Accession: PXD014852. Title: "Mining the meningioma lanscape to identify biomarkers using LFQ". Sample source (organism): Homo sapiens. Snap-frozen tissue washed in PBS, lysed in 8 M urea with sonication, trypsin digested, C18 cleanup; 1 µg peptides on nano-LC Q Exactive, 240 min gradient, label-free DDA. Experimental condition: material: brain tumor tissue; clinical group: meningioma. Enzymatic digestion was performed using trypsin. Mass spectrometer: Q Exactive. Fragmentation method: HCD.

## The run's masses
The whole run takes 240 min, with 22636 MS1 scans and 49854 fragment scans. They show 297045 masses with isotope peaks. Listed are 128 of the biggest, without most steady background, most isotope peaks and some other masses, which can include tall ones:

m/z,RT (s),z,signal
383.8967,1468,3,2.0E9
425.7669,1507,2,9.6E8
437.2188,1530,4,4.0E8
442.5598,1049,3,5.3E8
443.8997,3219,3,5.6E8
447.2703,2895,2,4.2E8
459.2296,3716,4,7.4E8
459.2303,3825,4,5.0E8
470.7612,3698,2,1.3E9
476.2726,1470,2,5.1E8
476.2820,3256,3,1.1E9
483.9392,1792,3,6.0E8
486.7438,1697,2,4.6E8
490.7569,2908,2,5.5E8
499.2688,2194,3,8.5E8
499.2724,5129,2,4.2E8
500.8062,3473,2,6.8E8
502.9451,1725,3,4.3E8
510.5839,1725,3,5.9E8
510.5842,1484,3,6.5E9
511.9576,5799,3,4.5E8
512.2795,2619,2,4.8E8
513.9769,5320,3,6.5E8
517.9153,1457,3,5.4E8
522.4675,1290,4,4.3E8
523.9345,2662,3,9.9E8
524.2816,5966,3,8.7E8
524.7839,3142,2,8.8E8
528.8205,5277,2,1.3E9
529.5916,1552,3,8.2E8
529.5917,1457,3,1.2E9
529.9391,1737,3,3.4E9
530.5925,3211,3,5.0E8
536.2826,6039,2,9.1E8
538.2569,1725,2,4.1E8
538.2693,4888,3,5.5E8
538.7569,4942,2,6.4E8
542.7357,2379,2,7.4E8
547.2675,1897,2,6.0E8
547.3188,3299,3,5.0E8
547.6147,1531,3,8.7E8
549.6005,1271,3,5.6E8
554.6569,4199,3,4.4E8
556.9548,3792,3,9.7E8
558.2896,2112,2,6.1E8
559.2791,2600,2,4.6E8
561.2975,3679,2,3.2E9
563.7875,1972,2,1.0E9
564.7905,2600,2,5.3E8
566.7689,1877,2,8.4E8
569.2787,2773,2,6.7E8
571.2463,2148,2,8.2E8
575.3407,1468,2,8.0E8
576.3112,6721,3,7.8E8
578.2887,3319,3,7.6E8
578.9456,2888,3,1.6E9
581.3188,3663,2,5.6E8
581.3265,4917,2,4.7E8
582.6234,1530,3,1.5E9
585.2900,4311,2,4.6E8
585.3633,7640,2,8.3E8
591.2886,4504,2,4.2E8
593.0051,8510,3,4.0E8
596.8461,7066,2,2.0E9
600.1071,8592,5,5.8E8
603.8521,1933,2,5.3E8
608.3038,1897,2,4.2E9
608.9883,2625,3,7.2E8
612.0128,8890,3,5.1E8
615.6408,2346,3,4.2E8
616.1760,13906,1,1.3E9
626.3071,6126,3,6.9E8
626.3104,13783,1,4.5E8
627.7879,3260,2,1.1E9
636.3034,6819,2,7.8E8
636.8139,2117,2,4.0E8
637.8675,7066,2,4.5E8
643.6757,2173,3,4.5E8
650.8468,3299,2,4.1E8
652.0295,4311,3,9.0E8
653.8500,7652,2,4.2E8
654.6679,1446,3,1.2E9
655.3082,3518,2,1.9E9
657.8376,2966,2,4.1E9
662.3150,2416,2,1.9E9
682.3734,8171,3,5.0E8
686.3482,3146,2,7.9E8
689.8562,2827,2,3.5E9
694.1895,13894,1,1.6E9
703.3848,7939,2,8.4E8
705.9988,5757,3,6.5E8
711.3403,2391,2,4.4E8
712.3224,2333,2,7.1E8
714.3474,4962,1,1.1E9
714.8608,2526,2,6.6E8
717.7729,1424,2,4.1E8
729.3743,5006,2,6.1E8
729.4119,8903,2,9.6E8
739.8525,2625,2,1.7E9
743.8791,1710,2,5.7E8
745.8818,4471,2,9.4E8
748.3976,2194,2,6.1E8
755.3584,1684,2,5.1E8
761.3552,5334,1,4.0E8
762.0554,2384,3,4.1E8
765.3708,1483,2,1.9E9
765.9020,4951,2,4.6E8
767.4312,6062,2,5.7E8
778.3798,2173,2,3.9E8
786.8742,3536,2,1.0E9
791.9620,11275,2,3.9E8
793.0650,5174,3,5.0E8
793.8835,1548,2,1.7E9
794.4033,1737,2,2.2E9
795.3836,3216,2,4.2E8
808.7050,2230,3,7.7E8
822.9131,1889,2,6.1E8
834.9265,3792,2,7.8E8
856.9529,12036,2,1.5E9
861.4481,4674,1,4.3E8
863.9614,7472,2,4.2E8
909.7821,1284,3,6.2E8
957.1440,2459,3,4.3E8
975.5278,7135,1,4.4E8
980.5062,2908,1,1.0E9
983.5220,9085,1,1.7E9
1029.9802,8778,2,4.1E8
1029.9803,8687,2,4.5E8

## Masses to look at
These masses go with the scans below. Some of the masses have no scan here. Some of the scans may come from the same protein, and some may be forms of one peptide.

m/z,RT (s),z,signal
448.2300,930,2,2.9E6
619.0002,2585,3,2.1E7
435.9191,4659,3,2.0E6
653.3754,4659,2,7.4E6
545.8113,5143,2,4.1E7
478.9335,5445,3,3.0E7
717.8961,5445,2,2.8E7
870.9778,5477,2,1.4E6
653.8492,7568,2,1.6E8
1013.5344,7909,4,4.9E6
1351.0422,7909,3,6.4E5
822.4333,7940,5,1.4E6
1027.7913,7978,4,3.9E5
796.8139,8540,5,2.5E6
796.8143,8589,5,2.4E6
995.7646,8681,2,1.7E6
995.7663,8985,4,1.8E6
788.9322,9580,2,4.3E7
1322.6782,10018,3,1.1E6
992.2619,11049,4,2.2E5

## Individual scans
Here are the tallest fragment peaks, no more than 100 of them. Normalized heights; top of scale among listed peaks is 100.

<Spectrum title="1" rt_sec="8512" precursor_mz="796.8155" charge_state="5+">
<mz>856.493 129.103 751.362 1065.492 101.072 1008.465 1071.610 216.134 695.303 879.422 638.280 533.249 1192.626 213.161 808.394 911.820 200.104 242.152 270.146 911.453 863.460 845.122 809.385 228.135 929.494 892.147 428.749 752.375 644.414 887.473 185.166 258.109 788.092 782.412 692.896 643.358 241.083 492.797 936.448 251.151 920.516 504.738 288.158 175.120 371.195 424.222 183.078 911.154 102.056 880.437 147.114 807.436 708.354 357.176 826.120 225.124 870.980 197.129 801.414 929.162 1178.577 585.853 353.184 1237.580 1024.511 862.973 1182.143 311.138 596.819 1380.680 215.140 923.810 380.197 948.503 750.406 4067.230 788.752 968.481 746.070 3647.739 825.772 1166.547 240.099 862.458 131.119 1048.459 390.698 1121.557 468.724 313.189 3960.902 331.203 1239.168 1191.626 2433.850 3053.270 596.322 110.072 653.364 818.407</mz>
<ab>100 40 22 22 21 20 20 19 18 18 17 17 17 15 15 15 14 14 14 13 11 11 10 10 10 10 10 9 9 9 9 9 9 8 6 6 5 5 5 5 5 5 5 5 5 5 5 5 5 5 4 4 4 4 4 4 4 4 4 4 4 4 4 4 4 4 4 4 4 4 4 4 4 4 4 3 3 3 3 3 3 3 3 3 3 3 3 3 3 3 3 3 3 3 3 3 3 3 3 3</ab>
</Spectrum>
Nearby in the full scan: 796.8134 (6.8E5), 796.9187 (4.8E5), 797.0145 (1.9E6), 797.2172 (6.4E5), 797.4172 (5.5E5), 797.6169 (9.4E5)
Likeliest peptide: LHEEE[Carbamidomethyl]IQELQAQIQEQHVQIDVDVSKPDLTAALR [25%] / LHEE[Carbamidomethyl]EIQELQAQIQEQHVQIDVDVSKPDLTAALR [25%] / LHEEEIQE[Carbamidomethyl]LQAQIQEQHVQIDVDVSKPDLTAALR [10%]
Peak assignments under the best match:
856.493,y8
1065.492,b8
101.072,imm Q
1071.610,y10
695.303,b5
533.249,b8^2+
808.394,b6
892.147,y24^3+
428.749,y8^2+
644.414,y6
788.092,y21^3+
692.896,y13^2+
643.358,y12^2+
492.797,y9^2+
936.448,b7
251.151,b2
920.516,y17^2+
175.120,y1
371.195,IQE internal
102.056,imm E
357.176,QID internal
870.980,y16^2+
1178.577,b9
585.853,y11^2+
353.184,IQE-18 internal
380.197,b3
750.406,y14^2+
825.772,y22^3+
862.458,y16-17^2+
1048.459,b8-17
468.724,b7^2+
313.189,LQA internal
110.072,imm H

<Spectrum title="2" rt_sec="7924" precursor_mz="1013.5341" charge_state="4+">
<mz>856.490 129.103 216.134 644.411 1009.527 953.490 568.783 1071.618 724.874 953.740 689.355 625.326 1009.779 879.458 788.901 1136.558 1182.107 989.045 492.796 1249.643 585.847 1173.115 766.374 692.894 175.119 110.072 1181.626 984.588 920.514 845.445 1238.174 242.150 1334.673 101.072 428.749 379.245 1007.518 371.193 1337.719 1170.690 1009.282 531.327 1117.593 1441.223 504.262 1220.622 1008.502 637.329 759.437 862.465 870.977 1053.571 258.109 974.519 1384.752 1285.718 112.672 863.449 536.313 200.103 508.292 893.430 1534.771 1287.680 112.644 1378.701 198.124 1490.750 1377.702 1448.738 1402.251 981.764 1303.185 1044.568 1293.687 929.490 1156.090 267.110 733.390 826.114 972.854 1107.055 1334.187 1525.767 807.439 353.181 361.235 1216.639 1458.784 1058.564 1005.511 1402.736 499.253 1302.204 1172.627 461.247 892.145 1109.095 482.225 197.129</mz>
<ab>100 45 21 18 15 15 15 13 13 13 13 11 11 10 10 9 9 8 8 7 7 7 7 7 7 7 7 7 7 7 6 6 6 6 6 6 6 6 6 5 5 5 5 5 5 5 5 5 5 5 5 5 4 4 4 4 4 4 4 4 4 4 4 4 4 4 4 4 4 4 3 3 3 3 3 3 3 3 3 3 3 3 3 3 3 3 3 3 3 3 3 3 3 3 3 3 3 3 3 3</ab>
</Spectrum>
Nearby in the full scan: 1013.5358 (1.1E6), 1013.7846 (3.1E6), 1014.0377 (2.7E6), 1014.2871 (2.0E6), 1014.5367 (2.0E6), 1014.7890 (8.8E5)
Likeliest peptide: KLHEEEIQELQAQIQEQHVQIDVDVSKPDLTAALR [99%]
Peak assignments:
856.490,y8
216.134,SK internal
644.411,y6
1009.527,precursor-17^4+ isotope
568.783,b9^2+
1071.618,y10
724.874,b12^2+
689.355,b11^2+
625.326,b10^2+
1009.779,precursor-17^4+ 2nd isotope
879.458,b7
788.901,b13^2+
1136.558,b9
989.045,y18^2+
492.796,y9^2+
1249.643,b10
585.847,y11^2+
1173.115,y21-17^2+
766.374,b6
692.894,y13^2+
175.119,y1
110.072,imm H
1181.626,y21^2+
984.588,y9
920.514,y17^2+
845.445,b14^2+
1238.174,y22^2+
242.150,IQ internal
101.072,imm Q
428.749,y8^2+
379.245,b3
1007.518,b8
371.193,EIQ internal
1337.719,y24^2+
1170.690,y11
1009.282,precursor-17^4+
531.327,y5
1117.593,y20^2+
1441.223,b24^2+
504.262,b8^2+
637.329,b5
759.437,y7
862.465,y16-17^2+
870.977,y16^2+
258.109,QE internal
1285.718,y12
536.313,y10^2+
200.103,QA internal
508.292,b4
1378.701,b11 isotope
198.124,SK-18 internal
1490.750,b25^2+
1377.702,b11
1448.738,b12
1044.568,y19-17^2+
1293.687,y23-17^2+
1156.090,b19^2+
267.110,HE internal
1334.187,b22^2+
1525.767,b26-17^2+
353.181,EIQ-18 internal
361.235,b3-18
499.253,QELQ internal
1302.204,y23^2+
1172.627,y21-18^2+
892.145,y24^3+

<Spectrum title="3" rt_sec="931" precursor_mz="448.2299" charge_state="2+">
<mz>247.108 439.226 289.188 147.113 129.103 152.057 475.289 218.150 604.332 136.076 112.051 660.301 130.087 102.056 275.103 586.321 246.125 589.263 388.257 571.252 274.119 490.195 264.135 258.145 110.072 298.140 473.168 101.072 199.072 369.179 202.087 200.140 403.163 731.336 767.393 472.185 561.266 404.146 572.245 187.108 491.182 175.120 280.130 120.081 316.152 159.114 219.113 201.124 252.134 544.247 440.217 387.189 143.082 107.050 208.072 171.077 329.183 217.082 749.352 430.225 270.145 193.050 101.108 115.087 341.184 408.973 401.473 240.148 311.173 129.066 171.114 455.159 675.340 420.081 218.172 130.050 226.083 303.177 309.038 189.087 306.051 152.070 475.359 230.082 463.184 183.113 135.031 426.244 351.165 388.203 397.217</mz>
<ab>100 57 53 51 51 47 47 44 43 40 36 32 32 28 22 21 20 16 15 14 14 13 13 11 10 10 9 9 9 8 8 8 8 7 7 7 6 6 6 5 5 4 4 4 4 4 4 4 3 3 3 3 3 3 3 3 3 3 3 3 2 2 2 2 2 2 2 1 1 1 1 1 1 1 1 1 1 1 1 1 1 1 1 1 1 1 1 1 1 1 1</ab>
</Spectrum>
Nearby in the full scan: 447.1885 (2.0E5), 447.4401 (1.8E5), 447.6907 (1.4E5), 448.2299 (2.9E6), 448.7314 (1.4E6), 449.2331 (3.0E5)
Likeliest peptide: QYESVAAK [99%]
Peak assignments:
439.226,precursor-18^2+
289.188,y3
147.113,y1
129.103,y1-18
475.289,y5
218.150,y2
604.332,y6
136.076,imm Y
660.301,b6-18
130.087,y1-17
102.056,imm E
275.103,b2-17
586.321,y6-18
589.263,b5-18
388.257,y4
274.119,b2-18
490.195,b4-18
264.135,a2
258.145,SVA internal
298.140,ESV-18 internal
101.072,a1
199.072,ES-18 internal
200.140,y2-18
403.163,b3-18
731.336,b7-18
767.393,y7
404.146,b3-17
187.108,SV internal
491.182,b4-17
316.152,ESV internal
159.114,SV-28 internal
201.124,y2-17
387.189,ESVA internal
143.082,AA internal
329.183,SVAA internal
217.082,ES internal
749.352,b7
101.108,imm K
115.087,AA-28 internal
171.114,VA internal
189.087,ES-28 internal

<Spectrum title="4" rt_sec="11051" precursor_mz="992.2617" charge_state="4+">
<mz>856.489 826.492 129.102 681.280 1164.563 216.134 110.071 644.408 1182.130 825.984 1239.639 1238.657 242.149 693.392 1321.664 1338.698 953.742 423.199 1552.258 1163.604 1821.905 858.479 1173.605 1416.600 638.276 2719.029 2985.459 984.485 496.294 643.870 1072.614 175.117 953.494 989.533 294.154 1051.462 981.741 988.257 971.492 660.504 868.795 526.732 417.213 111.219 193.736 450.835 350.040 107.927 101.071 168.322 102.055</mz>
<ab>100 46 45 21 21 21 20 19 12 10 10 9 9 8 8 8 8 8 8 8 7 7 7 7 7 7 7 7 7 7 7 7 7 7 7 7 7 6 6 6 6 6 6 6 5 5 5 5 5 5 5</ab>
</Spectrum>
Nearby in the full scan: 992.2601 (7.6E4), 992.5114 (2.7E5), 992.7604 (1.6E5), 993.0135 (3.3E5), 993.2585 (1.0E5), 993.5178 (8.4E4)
Likeliest peptide: [Carbamyl]-LHEEEIQELQAQIQEQHVQIDVDVSKPDLTAALR [35%]
Peak assignments:
856.489,y8
129.102,a1
681.280,b5
1164.563,b9
216.134,SK internal
110.071,imm H
644.408,y6
242.149,IQ internal
423.199,b3
175.117,y1
294.154,b2
1051.462,b8
101.071,imm Q
102.055,imm E

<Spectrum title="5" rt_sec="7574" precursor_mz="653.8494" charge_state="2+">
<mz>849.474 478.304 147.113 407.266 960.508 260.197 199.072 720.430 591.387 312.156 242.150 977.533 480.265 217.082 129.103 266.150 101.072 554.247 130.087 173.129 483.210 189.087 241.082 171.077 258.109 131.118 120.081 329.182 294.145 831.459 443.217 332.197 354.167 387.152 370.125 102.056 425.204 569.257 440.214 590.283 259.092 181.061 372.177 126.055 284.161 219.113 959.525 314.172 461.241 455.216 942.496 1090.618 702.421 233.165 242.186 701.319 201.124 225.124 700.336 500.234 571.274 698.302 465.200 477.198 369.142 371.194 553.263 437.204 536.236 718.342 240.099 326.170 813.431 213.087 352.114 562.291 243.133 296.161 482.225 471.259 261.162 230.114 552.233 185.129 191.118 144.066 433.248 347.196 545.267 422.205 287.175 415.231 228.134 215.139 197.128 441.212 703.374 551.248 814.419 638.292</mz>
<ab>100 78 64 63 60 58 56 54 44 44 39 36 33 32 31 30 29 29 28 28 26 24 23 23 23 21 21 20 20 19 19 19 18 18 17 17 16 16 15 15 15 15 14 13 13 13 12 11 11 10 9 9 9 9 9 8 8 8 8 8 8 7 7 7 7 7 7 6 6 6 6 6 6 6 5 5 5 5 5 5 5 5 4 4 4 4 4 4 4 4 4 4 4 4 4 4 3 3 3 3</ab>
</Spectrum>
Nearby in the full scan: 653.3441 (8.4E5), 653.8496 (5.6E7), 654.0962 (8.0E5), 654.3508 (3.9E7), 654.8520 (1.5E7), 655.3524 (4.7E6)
Likeliest peptide: ESLQEEIAFLK [99%]
Peak assignments:
849.474,y7
478.304,y4
147.113,y1
407.266,y3
960.508,y8-17
260.197,y2
199.072,b2-18
720.430,y6
591.387,y5
312.156,b3-18
242.150,LQ internal
977.533,y8
480.265,y8-18^2+
217.082,b2
129.103,y1-18
101.072,imm Q
130.087,y1-17
173.129,SL-28 internal
189.087,a2
241.082,EE-18 internal
258.109,QE internal
120.081,imm F
329.182,SLQ internal
831.459,y7-18
443.217,EEIA internal
332.197,IAF internal
354.167,EEI-18 internal
387.152,QEE internal
102.056,a1
569.257,b5-18
440.214,b4-18
259.092,EE internal
372.177,EEI internal
219.113,AF internal
959.525,y8-18
314.172,EIA internal
461.241,EIAF internal
1090.618,y9
702.421,y6-18
233.165,FL-28 internal
242.186,y2-18
201.124,SL internal
225.124,EI-18 internal
500.234,LQEE internal
698.302,b6-18
369.142,QEE-18 internal
371.194,LQE internal
240.099,QE-18 internal
243.133,EI internal
296.161,EIA-18 internal
261.162,FL internal
230.114,QE-28 internal
185.129,IA internal
191.118,AF-28 internal
215.139,EI-28 internal

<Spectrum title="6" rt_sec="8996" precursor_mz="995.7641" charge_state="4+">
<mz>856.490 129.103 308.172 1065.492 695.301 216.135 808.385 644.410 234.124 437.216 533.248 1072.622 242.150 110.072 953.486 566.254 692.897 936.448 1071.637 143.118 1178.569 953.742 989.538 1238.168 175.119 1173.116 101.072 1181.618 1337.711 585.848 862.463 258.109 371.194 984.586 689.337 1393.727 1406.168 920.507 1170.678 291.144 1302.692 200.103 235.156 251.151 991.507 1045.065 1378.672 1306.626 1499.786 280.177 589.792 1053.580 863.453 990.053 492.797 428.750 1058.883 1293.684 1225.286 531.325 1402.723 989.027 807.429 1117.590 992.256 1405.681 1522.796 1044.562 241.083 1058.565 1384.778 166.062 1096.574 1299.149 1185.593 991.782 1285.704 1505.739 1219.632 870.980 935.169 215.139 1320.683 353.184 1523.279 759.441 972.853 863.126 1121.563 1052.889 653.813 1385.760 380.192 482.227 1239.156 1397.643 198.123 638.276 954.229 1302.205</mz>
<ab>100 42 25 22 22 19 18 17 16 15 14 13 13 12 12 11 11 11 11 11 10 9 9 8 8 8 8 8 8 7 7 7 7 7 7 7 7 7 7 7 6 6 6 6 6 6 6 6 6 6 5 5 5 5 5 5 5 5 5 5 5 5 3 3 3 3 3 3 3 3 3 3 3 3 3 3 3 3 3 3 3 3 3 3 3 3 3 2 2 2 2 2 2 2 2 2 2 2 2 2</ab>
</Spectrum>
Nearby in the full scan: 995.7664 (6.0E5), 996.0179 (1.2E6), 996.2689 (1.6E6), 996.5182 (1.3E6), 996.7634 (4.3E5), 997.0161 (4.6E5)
Likeliest peptide: [Carbamidomethyl]-LHEEEIQELQAQIQEQHVQIDVDVSKPDLTAALR [35%] / LH[Carbamidomethyl]EEEIQELQAQIQEQHVQIDVDVSKPDLTAALR [30%]
Peak assignments under the best match:
856.490,y8
308.172,b2
1065.492,b8
695.301,b5
216.135,SK internal
808.385,b6
644.410,y6
437.216,b3
533.248,b8^2+
242.150,IQ internal
110.072,imm H
566.254,b4
692.897,y13^2+
936.448,b7
1071.637,y10
143.118,a1
1178.569,b9
989.538,y18^2+ isotope
1238.168,y22^2+
175.119,y1
1173.116,y21-17^2+
101.072,imm Q
1181.618,y21^2+
1337.711,y24^2+
585.848,y11^2+
862.463,y16-17^2+
258.109,QE internal
371.194,EIQ internal
984.586,y9
689.337,b11^2+
920.507,y17^2+
1170.678,y11
200.103,QA internal
991.507,precursor-17^4+
1045.065,y19-17^2+ isotope
1306.626,b10
1499.786,y14
280.177,a2
589.792,b9^2+
492.797,y9^2+
428.750,y8^2+
1293.684,y23-17^2+
531.325,y5
989.027,y18^2+
1117.590,y20^2+
1405.681,b23^2+
1522.796,y27^2+
1044.562,y19-17^2+
1384.778,y13
1285.704,y12
1505.739,b12
870.980,y16^2+
215.139,LT internal
353.184,EIQ-18 internal
759.441,y7
653.813,b10^2+
198.123,SK-18 internal
1302.205,y23^2+

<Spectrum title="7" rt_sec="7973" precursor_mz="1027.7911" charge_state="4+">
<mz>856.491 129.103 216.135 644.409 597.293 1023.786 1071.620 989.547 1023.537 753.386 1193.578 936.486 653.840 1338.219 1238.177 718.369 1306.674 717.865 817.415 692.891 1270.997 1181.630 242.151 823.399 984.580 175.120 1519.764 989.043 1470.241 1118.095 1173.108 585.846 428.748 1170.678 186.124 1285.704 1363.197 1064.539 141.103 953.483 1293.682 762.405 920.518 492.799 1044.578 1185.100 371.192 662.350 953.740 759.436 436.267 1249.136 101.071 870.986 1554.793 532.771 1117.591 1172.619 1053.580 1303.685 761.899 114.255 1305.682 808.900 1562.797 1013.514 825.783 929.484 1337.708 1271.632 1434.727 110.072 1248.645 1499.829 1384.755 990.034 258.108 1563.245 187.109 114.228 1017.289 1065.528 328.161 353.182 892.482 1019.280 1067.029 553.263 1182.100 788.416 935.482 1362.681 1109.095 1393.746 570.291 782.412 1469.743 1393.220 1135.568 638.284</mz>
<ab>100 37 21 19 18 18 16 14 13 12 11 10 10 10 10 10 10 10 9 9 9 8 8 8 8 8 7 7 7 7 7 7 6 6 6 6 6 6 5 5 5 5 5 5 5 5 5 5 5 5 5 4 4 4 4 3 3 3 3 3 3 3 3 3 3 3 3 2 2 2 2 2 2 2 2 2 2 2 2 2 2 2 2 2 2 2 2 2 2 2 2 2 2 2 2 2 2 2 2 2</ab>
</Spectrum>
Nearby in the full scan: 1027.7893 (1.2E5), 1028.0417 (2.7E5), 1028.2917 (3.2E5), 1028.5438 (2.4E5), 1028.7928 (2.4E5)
Relative to scan 2, the neutral mass is about 57.03 Da heavier. The peaks in common include that scan's y13^2+, y16^2+, y17^2+, y18^2+, y20^2+, y21^2+, y22^2+ and y24^2+. Shifted by that mass, divided by the ion's charge: that scan's b3 to 436.267, b6 to 823.399, b7 to 936.486, b8 to 1064.539, b8^2+ to 532.771.
Likeliest peptide: KLH[Carbamidomethyl]EEEIQELQAQIQEQHVQIDVDVSKPDLTAALR [55%] / [Carbamidomethyl]-KLHEEEIQELQAQIQEQHVQIDVDVSKPDLTAALR [25%]
Peak assignments under the best match:
856.491,y8
216.135,SK internal
644.409,y6
597.293,b9^2+
1023.786,precursor-17^4+ isotope
1071.620,y10
989.547,y18^2+ isotope
1023.537,precursor-17^4+
753.386,b12^2+
1193.578,b9
936.486,b7
653.840,b10^2+
1238.177,y22^2+
718.369,b11^2+ isotope
1306.674,b10
717.865,b11^2+
817.415,b13^2+
692.891,y13^2+
1181.630,y21^2+
242.151,IQ internal
823.399,b6
984.580,y9
175.120,y1
989.043,y18^2+
1118.095,y20^2+ isotope
1173.108,y21-17^2+
585.846,y11^2+
428.748,y8^2+
1170.678,y11
1285.704,y12
1064.539,b8
1293.682,y23-17^2+
920.518,y17^2+
492.799,y9^2+
1044.578,y19-17^2+
371.192,EIQ internal
759.436,y7
436.267,b3
1249.136,b20^2+ isotope
101.071,imm Q
870.986,y16^2+
532.771,b8^2+
1117.591,y20^2+
1172.619,y21-18^2+
808.900,b13-17^2+
1562.797,b26^2+
825.783,y22^3+
929.484,b15-17^2+
1337.708,y24^2+
1434.727,b11
110.072,imm H
1248.645,b20^2+
1499.829,y14
1384.755,y13
258.108,QE internal
187.109,VS internal
328.161,QAQ internal
353.182,EIQ-18 internal
1362.681,b22^2+
1109.095,y20-17^2+
1469.743,b24^2+
1393.220,y25-17^2+

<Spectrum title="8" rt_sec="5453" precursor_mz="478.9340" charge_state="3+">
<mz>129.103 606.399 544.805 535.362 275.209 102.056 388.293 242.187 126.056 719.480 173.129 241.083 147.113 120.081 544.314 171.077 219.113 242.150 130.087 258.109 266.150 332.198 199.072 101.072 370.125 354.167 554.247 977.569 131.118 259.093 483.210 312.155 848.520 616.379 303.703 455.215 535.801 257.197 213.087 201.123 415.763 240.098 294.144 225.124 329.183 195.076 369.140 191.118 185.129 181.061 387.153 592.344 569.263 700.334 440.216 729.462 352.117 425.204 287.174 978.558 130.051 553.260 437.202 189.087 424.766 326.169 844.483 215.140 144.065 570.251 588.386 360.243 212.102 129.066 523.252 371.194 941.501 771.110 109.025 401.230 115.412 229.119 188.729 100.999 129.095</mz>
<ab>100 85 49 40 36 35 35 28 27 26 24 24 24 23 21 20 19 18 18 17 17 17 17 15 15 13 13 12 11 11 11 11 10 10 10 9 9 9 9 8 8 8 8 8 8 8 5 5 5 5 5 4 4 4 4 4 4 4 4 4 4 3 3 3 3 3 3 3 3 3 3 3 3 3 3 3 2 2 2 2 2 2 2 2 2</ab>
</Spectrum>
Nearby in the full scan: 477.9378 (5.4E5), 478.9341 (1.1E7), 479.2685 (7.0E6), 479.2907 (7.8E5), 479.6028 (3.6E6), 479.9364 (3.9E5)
Compared with scan 5, the neutral mass is about 128.10 Da heavier. The peaks in common include that scan's y1. Moved by the same mass: scan 5's y2 to 388.293 (y3 here), y3 to 535.362 (y4 here), y4 to 606.399 (y5 here), y5 to 719.480 (y6 here), y6 to 848.520 (y7 here).
Likeliest peptide: ESLQEEIAFLKK [99%]
Peak assignments:
129.103,y1-18
606.399,y5
544.805,y9-17^2+
535.362,y4
275.209,y2
102.056,a1
388.293,y3
242.187,LK internal
719.480,y6
173.129,SL-28 internal
241.083,EE-18 internal
147.113,y1
120.081,imm F
544.314,y9-18^2+
219.113,AF internal
242.150,LQ internal
130.087,y1-17
258.109,QE internal
332.198,IAF internal
199.072,b2-18
101.072,imm Q
977.569,y8
259.093,EE internal
312.155,b3-18
848.520,y7
303.703,y5^2+
257.197,y2-18
201.123,SL internal
415.763,y7-18^2+
240.098,QE-18 internal
329.183,SLQ internal
369.140,QEE-18 internal
191.118,AF-28 internal
185.129,IA internal
387.153,QEE internal
569.263,b5-18
440.216,b4-18
189.087,a2
424.766,y7^2+
360.243,y6^2+
371.194,LQE internal

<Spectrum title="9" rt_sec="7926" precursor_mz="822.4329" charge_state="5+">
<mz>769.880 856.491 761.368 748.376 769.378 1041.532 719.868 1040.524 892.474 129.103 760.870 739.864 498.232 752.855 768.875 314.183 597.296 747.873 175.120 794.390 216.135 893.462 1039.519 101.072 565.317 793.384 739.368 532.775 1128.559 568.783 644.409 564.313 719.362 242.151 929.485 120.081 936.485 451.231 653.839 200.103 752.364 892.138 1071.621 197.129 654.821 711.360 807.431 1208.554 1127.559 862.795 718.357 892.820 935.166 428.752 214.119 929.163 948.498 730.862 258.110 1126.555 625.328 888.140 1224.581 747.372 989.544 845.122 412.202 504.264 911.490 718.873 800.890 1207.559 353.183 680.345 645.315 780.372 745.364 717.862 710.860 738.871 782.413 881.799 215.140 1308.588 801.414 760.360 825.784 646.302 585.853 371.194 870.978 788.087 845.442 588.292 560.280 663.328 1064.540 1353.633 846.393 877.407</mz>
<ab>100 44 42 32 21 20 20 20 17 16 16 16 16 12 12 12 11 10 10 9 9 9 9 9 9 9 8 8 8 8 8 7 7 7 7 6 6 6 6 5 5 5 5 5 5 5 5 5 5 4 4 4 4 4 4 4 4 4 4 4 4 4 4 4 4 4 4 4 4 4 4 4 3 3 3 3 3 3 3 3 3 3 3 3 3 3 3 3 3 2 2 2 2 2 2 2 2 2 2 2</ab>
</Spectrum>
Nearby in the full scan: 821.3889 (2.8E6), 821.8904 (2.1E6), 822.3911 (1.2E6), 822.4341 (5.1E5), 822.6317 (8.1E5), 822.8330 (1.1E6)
Likeliest peptide: KLH[Carbamidomethyl]EEEIQELQAQIQEQHVQIDVDVSKPDLTAALR [30%] / KLHE[Carbamidomethyl]EEIQELQAQIQEQHVQIDVDVSKPDLTAALR [5%]
Peak assignments under the best match:
856.491,y8
597.296,b9^2+
175.120,y1
101.072,imm Q
565.317,b4
532.775,b8^2+
644.409,y6
929.485,b15-17^2+
936.485,b7
653.839,b10^2+
892.138,y24^3+
1071.621,y10
711.360,b17^3+
428.752,y8^2+
1126.555,b18-17^2+
412.202,b6^2+
717.862,b11^2+
825.784,y22^3+
585.853,y11^2+
870.978,y16^2+
788.087,y21^3+
588.292,b9-18^2+
1064.540,b8

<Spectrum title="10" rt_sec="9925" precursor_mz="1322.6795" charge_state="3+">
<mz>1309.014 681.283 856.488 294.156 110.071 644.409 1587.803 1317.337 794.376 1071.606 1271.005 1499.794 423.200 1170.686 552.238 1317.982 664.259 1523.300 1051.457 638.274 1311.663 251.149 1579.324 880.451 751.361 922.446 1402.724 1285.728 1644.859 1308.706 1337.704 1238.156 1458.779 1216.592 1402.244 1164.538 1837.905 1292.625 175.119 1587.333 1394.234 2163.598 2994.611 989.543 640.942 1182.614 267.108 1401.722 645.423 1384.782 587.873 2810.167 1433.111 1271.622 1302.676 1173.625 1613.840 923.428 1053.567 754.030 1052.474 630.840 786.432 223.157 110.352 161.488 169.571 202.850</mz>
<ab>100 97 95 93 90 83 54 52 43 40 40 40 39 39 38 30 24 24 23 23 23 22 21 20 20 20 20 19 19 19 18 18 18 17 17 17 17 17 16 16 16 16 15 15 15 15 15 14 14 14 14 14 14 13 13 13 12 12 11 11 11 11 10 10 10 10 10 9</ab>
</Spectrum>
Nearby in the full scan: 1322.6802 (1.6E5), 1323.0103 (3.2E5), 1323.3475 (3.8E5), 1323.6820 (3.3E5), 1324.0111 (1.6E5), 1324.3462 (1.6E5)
Against scan 2, the neutral mass is about 85.09 Da lighter. Shared peaks include scan 2's y1, y6, y8, y10, y11, y12, y22^2+ and y24^2+. Moved by the same mass: that scan's b3 to 294.156 (b2 here), b4 to 423.200 (b3 here), b5 to 552.238 (b4 here), b6 to 681.283 (b5 here), b7 to 794.376 (b6 here).
Likeliest peptide: [Carbamyl]-LHEEEIQELQAQIQEQHVQIDVDVSKPDLTAALR [90%]
Peak assignments:
681.283,b5
856.488,y8
294.156,b2
110.071,imm H
644.409,y6
794.376,b6
1071.606,y10
1499.794,y14
423.200,b3
1170.686,y11
552.238,b4
1051.457,b8
922.446,b15-18^2+
1285.728,y12
1337.704,y24^2+
1238.156,y22^2+
1164.538,b9
1292.625,b10
175.119,y1
267.108,HE internal
1401.722,y25^2+
1384.782,y13

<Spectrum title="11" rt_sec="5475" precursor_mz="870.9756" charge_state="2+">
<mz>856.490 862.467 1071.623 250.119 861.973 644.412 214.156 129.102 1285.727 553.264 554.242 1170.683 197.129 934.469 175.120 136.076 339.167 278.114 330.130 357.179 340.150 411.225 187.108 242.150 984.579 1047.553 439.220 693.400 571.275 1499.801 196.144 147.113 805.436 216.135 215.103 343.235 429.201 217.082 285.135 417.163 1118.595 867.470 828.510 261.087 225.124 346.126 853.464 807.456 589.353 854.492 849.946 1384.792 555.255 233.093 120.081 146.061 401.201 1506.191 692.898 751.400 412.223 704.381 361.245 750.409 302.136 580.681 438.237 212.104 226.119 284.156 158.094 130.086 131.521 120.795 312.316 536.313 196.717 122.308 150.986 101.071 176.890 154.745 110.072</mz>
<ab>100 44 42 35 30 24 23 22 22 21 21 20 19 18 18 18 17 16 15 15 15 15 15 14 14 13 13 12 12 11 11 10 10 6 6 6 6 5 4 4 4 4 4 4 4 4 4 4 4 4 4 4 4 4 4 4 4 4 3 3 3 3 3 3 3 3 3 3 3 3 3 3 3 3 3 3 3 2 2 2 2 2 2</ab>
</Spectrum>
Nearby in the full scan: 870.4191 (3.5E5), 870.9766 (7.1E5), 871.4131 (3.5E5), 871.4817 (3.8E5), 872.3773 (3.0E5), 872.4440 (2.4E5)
Against scan 2, the neutral mass is about 2310.17 Da lighter. Shared peaks include scan 2's y6, y8, y9, y10, y10^2+, y11, y12 and y13^2+.
Likeliest peptide: QIDVDVSKPDLTAALR [99%]
Peak assignments:
856.490,y8
862.467,precursor-17^2+
1071.623,y10
861.973,precursor-18^2+
644.412,y6
214.156,a2
1285.727,y12
553.264,b5-18
554.242,b5-17
1170.683,y11
175.120,y1
339.167,b3-18
330.130,DVD internal
357.179,b3
340.150,b3-17
187.108,VS internal
242.150,b2
984.579,y9
439.220,b4-17
571.275,b5
1499.801,y14
216.135,SK internal
215.103,DV internal
429.201,DVDV internal
867.470,b8-18
225.124,b2-17
1384.792,y13
692.898,y13^2+
750.409,y14^2+
302.136,DVS internal
438.237,b4-18
158.094,y1-17
536.313,y10^2+
101.071,a1

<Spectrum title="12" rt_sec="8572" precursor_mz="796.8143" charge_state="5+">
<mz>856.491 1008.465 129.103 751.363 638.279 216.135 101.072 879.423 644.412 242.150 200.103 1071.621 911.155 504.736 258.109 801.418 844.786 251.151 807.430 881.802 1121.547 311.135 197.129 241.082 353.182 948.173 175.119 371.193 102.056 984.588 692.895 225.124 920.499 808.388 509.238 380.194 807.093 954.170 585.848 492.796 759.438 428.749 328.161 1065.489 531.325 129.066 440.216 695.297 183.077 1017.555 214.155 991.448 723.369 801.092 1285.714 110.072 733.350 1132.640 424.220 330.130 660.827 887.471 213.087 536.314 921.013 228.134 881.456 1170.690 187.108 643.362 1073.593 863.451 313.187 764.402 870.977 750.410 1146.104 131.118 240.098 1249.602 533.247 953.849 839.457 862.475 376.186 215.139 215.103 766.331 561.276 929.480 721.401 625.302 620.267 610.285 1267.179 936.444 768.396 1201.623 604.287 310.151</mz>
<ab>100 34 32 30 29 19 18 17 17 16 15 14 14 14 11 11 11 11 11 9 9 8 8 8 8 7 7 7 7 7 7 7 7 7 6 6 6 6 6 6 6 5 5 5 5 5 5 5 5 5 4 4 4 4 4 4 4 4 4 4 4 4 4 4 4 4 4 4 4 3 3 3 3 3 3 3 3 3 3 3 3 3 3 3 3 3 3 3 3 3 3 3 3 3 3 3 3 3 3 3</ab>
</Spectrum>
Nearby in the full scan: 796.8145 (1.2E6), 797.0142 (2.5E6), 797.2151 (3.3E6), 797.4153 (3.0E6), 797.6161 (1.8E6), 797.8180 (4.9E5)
Compared with scan 10, this peptide measures about 14.02 Da heavier. Shared peaks include that scan's y1, y6, y8, y10, y11 and y12.
Likeliest peptide: LHEEEIQELQAQIQEQH[Carbamidomethyl]VQIDVDVSKPDLTAALR [70%]
Peak assignments:
856.491,y8
1008.465,b8
751.363,b6
638.279,b5
216.135,SK internal
101.072,imm Q
879.423,b7
644.412,y6
242.150,IQ internal
200.103,QA internal
1071.621,y10
911.155,y24^3+
504.736,b8^2+
258.109,QE internal
844.786,y22^3+
251.151,b2
807.430,y21^3+ isotope
1121.547,b9
197.129,LT-18 internal
353.182,EIQ-18 internal
175.119,y1
371.193,EIQ internal
102.056,imm E
984.588,y9
692.895,y13^2+
509.238,b4
380.194,b3
807.093,y21^3+
585.848,y11^2+
492.796,y9^2+
759.438,y7
428.749,y8^2+
328.161,QAQ internal
531.325,y5
440.216,b7^2+
1017.555,y18^2+
214.155,IQ-28 internal
991.448,b8-17
723.369,a6
1285.714,y12
110.072,imm H
733.350,b6-18
330.130,DVD internal
660.827,b11^2+
887.471,y23^3+
213.087,PD internal
536.314,y10^2+
228.134,VQ internal
1170.690,y11
187.108,VS internal
643.362,y12^2+
313.187,LQA internal
764.402,y20^3+
870.977,y16^2+
750.410,y14^2+
1146.104,y20^2+
240.098,QE-18 internal
1249.602,b10
953.849,y25^3+
839.457,y8-17
862.475,y16-17^2+
376.186,b6^2+
215.139,LT internal
215.103,DV internal
561.276,b9^2+
625.302,b10^2+
620.267,b5-18
610.285,a5
1201.623,y21-17^2+

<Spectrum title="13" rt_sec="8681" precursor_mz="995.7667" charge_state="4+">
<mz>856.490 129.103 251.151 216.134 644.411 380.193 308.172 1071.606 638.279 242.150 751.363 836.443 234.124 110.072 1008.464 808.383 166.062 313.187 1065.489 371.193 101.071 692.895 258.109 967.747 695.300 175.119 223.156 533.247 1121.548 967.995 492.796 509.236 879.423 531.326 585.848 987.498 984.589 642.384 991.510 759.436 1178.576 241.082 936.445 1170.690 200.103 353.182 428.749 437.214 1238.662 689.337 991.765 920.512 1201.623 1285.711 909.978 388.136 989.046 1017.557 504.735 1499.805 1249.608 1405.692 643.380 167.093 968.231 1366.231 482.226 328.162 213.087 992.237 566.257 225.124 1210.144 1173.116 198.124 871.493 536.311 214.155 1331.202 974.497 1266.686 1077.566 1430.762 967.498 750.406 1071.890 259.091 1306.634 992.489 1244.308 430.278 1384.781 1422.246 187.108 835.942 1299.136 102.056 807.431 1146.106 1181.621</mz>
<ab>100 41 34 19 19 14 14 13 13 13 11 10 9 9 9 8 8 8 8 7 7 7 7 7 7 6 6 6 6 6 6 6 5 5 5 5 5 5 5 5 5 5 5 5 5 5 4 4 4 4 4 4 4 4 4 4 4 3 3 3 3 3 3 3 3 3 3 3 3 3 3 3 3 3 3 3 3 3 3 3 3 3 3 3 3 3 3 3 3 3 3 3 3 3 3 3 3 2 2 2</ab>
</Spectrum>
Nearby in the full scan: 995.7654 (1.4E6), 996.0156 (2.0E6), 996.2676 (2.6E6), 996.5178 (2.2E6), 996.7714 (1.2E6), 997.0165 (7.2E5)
Likeliest peptide: unassigned

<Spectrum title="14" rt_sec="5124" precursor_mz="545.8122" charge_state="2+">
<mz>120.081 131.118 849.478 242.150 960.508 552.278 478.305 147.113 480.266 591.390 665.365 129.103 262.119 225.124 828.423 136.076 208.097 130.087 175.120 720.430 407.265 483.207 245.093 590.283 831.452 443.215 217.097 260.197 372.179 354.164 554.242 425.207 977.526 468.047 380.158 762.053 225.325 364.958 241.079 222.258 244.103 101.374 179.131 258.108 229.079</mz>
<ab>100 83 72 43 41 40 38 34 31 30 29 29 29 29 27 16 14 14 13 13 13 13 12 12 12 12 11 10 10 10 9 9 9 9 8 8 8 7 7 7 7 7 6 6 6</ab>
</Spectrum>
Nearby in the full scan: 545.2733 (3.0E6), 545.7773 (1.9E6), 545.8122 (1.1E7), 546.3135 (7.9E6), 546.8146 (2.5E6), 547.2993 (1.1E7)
Relative to scan 5, this peptide measures about 216.07 Da lighter. The peaks in common include that scan's y1, y2, y3, y4, y5, y6, y7 and y8.
Likeliest peptide: LQEEIAFLK [99%]
Peak assignments:
120.081,imm F
849.478,y7
242.150,b2
960.508,y8-17
478.305,y4
147.113,y1
480.266,y8-18^2+
591.390,y5
129.103,y1-18
225.124,b2-17
130.087,y1-17
720.430,y6
407.265,y3
483.207,b4-17
831.452,y7-18
443.215,EEIA internal
260.197,y2
372.179,EEI internal
354.164,b3-17
977.526,y8
258.108,QE internal

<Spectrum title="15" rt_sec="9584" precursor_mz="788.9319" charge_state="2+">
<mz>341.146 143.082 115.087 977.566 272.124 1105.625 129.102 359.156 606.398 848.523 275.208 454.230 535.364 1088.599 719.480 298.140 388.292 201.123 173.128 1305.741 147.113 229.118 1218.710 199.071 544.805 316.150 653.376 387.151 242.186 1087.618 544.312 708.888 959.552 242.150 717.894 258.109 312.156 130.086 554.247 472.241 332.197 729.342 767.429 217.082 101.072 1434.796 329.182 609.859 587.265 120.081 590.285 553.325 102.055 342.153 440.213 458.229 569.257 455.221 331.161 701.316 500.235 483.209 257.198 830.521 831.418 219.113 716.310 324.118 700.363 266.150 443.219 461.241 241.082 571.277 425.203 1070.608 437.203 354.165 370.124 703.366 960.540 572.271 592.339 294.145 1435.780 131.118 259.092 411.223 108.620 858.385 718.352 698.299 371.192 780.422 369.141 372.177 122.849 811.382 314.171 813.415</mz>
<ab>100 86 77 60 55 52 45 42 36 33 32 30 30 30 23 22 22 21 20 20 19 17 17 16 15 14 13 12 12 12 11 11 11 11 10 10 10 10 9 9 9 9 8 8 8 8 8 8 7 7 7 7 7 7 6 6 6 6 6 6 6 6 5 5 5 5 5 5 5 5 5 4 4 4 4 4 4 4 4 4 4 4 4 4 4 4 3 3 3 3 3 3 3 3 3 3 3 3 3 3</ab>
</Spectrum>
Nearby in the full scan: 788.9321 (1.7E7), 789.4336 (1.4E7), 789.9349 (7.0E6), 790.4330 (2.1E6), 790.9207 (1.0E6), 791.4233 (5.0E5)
Against scan 8, this peptide measures about 142.07 Da heavier. Shared peaks include scan 8's y1, y2, y3, y4, y5, y6, y7 and y8.
Likeliest peptide: [Carbamyl]-VESLQEEIAFLKK [90%]
Peak assignments:
341.146,b3-18
143.082,b1
115.087,a1
977.566,y8
272.124,b2
1105.625,y9
129.102,y1-18
359.156,b3
606.398,y5
848.523,y7
275.208,y2
454.230,b4-18
535.364,y4
1088.599,y9-17
719.480,y6
388.292,y3
201.123,SL internal
173.128,SL-28 internal
1305.741,y11
147.113,y1
1218.710,y10
199.071,ES-18 internal
544.805,y9-17^2+
653.376,y11^2+
387.151,QEE internal
242.186,LK internal
1087.618,y9-18
544.312,y9-18^2+
708.888,y12-18^2+
959.552,y8-18
242.150,LQ internal
717.894,y12^2+
258.109,QE internal
130.086,y1-17
472.241,b4
332.197,IAF internal
729.342,b6
217.082,ES internal
101.072,imm Q
1434.796,y12
329.182,SLQ internal
609.859,y10^2+
120.081,imm F
102.055,imm E
331.161,a3
500.235,LQEE internal
257.198,y2-18
830.521,y7-18
219.113,AF internal
461.241,EIAF internal
241.082,EE-18 internal
354.165,EEI-18 internal
960.540,y8-17
259.092,EE internal
858.385,b7
371.192,LQE internal
780.422,precursor-17^2+
369.141,QEE-18 internal
372.177,EEI internal
314.171,EIA internal

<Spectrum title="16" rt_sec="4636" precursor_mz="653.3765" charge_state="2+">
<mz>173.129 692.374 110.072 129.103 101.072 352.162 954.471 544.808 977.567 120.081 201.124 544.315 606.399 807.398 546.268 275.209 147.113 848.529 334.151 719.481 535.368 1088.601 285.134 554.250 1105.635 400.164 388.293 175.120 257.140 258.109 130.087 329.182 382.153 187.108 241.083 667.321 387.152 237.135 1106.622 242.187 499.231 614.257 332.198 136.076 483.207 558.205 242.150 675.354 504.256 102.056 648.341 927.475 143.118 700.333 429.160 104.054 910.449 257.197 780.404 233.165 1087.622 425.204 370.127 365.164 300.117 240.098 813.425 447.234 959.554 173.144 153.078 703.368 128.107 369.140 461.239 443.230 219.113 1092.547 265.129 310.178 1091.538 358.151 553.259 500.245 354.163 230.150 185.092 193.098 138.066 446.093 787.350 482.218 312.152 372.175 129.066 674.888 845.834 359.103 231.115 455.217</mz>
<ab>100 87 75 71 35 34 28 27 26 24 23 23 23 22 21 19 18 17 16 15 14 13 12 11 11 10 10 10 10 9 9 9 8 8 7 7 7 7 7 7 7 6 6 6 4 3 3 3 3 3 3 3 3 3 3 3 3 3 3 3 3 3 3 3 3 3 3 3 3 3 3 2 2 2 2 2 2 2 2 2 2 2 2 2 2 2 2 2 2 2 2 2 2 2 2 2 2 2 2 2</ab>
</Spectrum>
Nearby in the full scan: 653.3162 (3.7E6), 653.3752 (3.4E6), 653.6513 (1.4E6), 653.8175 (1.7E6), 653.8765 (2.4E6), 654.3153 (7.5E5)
Against scan 8, this peptide measures about 129.04 Da lighter. Shared peaks include scan 8's y1, y2, y3, y4, y5, y6, y7 and y8.
Likeliest peptide: SLQEEIAFLKK [99%]
Peak assignments:
173.129,a2
129.103,y1-18
101.072,imm Q
544.808,y9-17^2+
977.567,y8
120.081,imm F
201.124,b2
544.315,y9-18^2+
606.399,y5
275.209,y2
147.113,y1
848.529,y7
719.481,y6
535.368,y4
1088.601,y9-17
1105.635,y9
388.293,y3
130.087,y1-17
329.182,b3
387.152,QEE internal
332.198,IAF internal
102.056,imm E
257.197,y2-18
1087.622,y9-18
959.554,y8-18
369.140,QEE-18 internal
461.239,EIAF internal
312.152,b3-17
372.175,EEI internal

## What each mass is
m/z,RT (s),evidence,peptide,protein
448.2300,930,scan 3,QYESVAAK,VIM
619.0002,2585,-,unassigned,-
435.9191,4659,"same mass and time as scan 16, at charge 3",SLQEEIAFLKK,VIM
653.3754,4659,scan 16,SLQEEIAFLKK,VIM
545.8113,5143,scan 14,LQEEIAFLK,VIM
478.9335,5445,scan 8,ESLQEEIAFLKK,VIM
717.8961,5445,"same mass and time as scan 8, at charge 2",ESLQEEIAFLKK,VIM
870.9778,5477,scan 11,QIDVDVSKPDLTAALR,VIM
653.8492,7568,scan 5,ESLQEEIAFLK,VIM
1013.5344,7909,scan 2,KLHEEEIQELQAQIQEQHVQIDVDVSKPDLTAALR,VIM
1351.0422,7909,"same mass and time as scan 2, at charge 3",KLHEEEIQELQAQIQEQHVQIDVDVSKPDLTAALR,VIM
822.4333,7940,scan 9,KLH[Carbamidomethyl]EEEIQELQAQIQEQHVQIDVDVSKPDLTAALR (only a guess),"VIM, if the peptide is right"
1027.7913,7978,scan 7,KLH[Carbamidomethyl]EEEIQELQAQIQEQHVQIDVDVSKPDLTAALR (uncertain),"VIM, if the peptide is right"
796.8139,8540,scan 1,LHEEE[Carbamidomethyl]IQELQAQIQEQHVQIDVDVSKPDLTAALR (only a guess),"VIM, if the peptide is right"
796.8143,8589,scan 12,LHEEEIQELQAQIQEQH[Carbamidomethyl]VQIDVDVSKPDLTAALR (uncertain),"VIM, if the peptide is right"
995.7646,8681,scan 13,unassigned,-
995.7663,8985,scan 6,[Carbamidomethyl]-LHEEEIQELQAQIQEQHVQIDVDVSKPDLTAALR (only a guess),"VIM, if the peptide is right"
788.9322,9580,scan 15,[Carbamyl]-VESLQEEIAFLKK,VIM
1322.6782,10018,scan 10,[Carbamyl]-LHEEEIQELQAQIQEQHVQIDVDVSKPDLTAALR,VIM
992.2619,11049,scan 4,[Carbamyl]-LHEEEIQELQAQIQEQHVQIDVDVSKPDLTAALR (only a guess),"VIM, if the peptide is right"

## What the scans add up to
- Scans 2, 3, 5, 8, 10, 11, 14, 15 and 16: 9 peptides of Vimentin (VIM, P08670). These scans cover residues 224-270 and 275-282 of its 466 residues. Scans 1, 4, 6, 7, 9 and 12 may belong here too.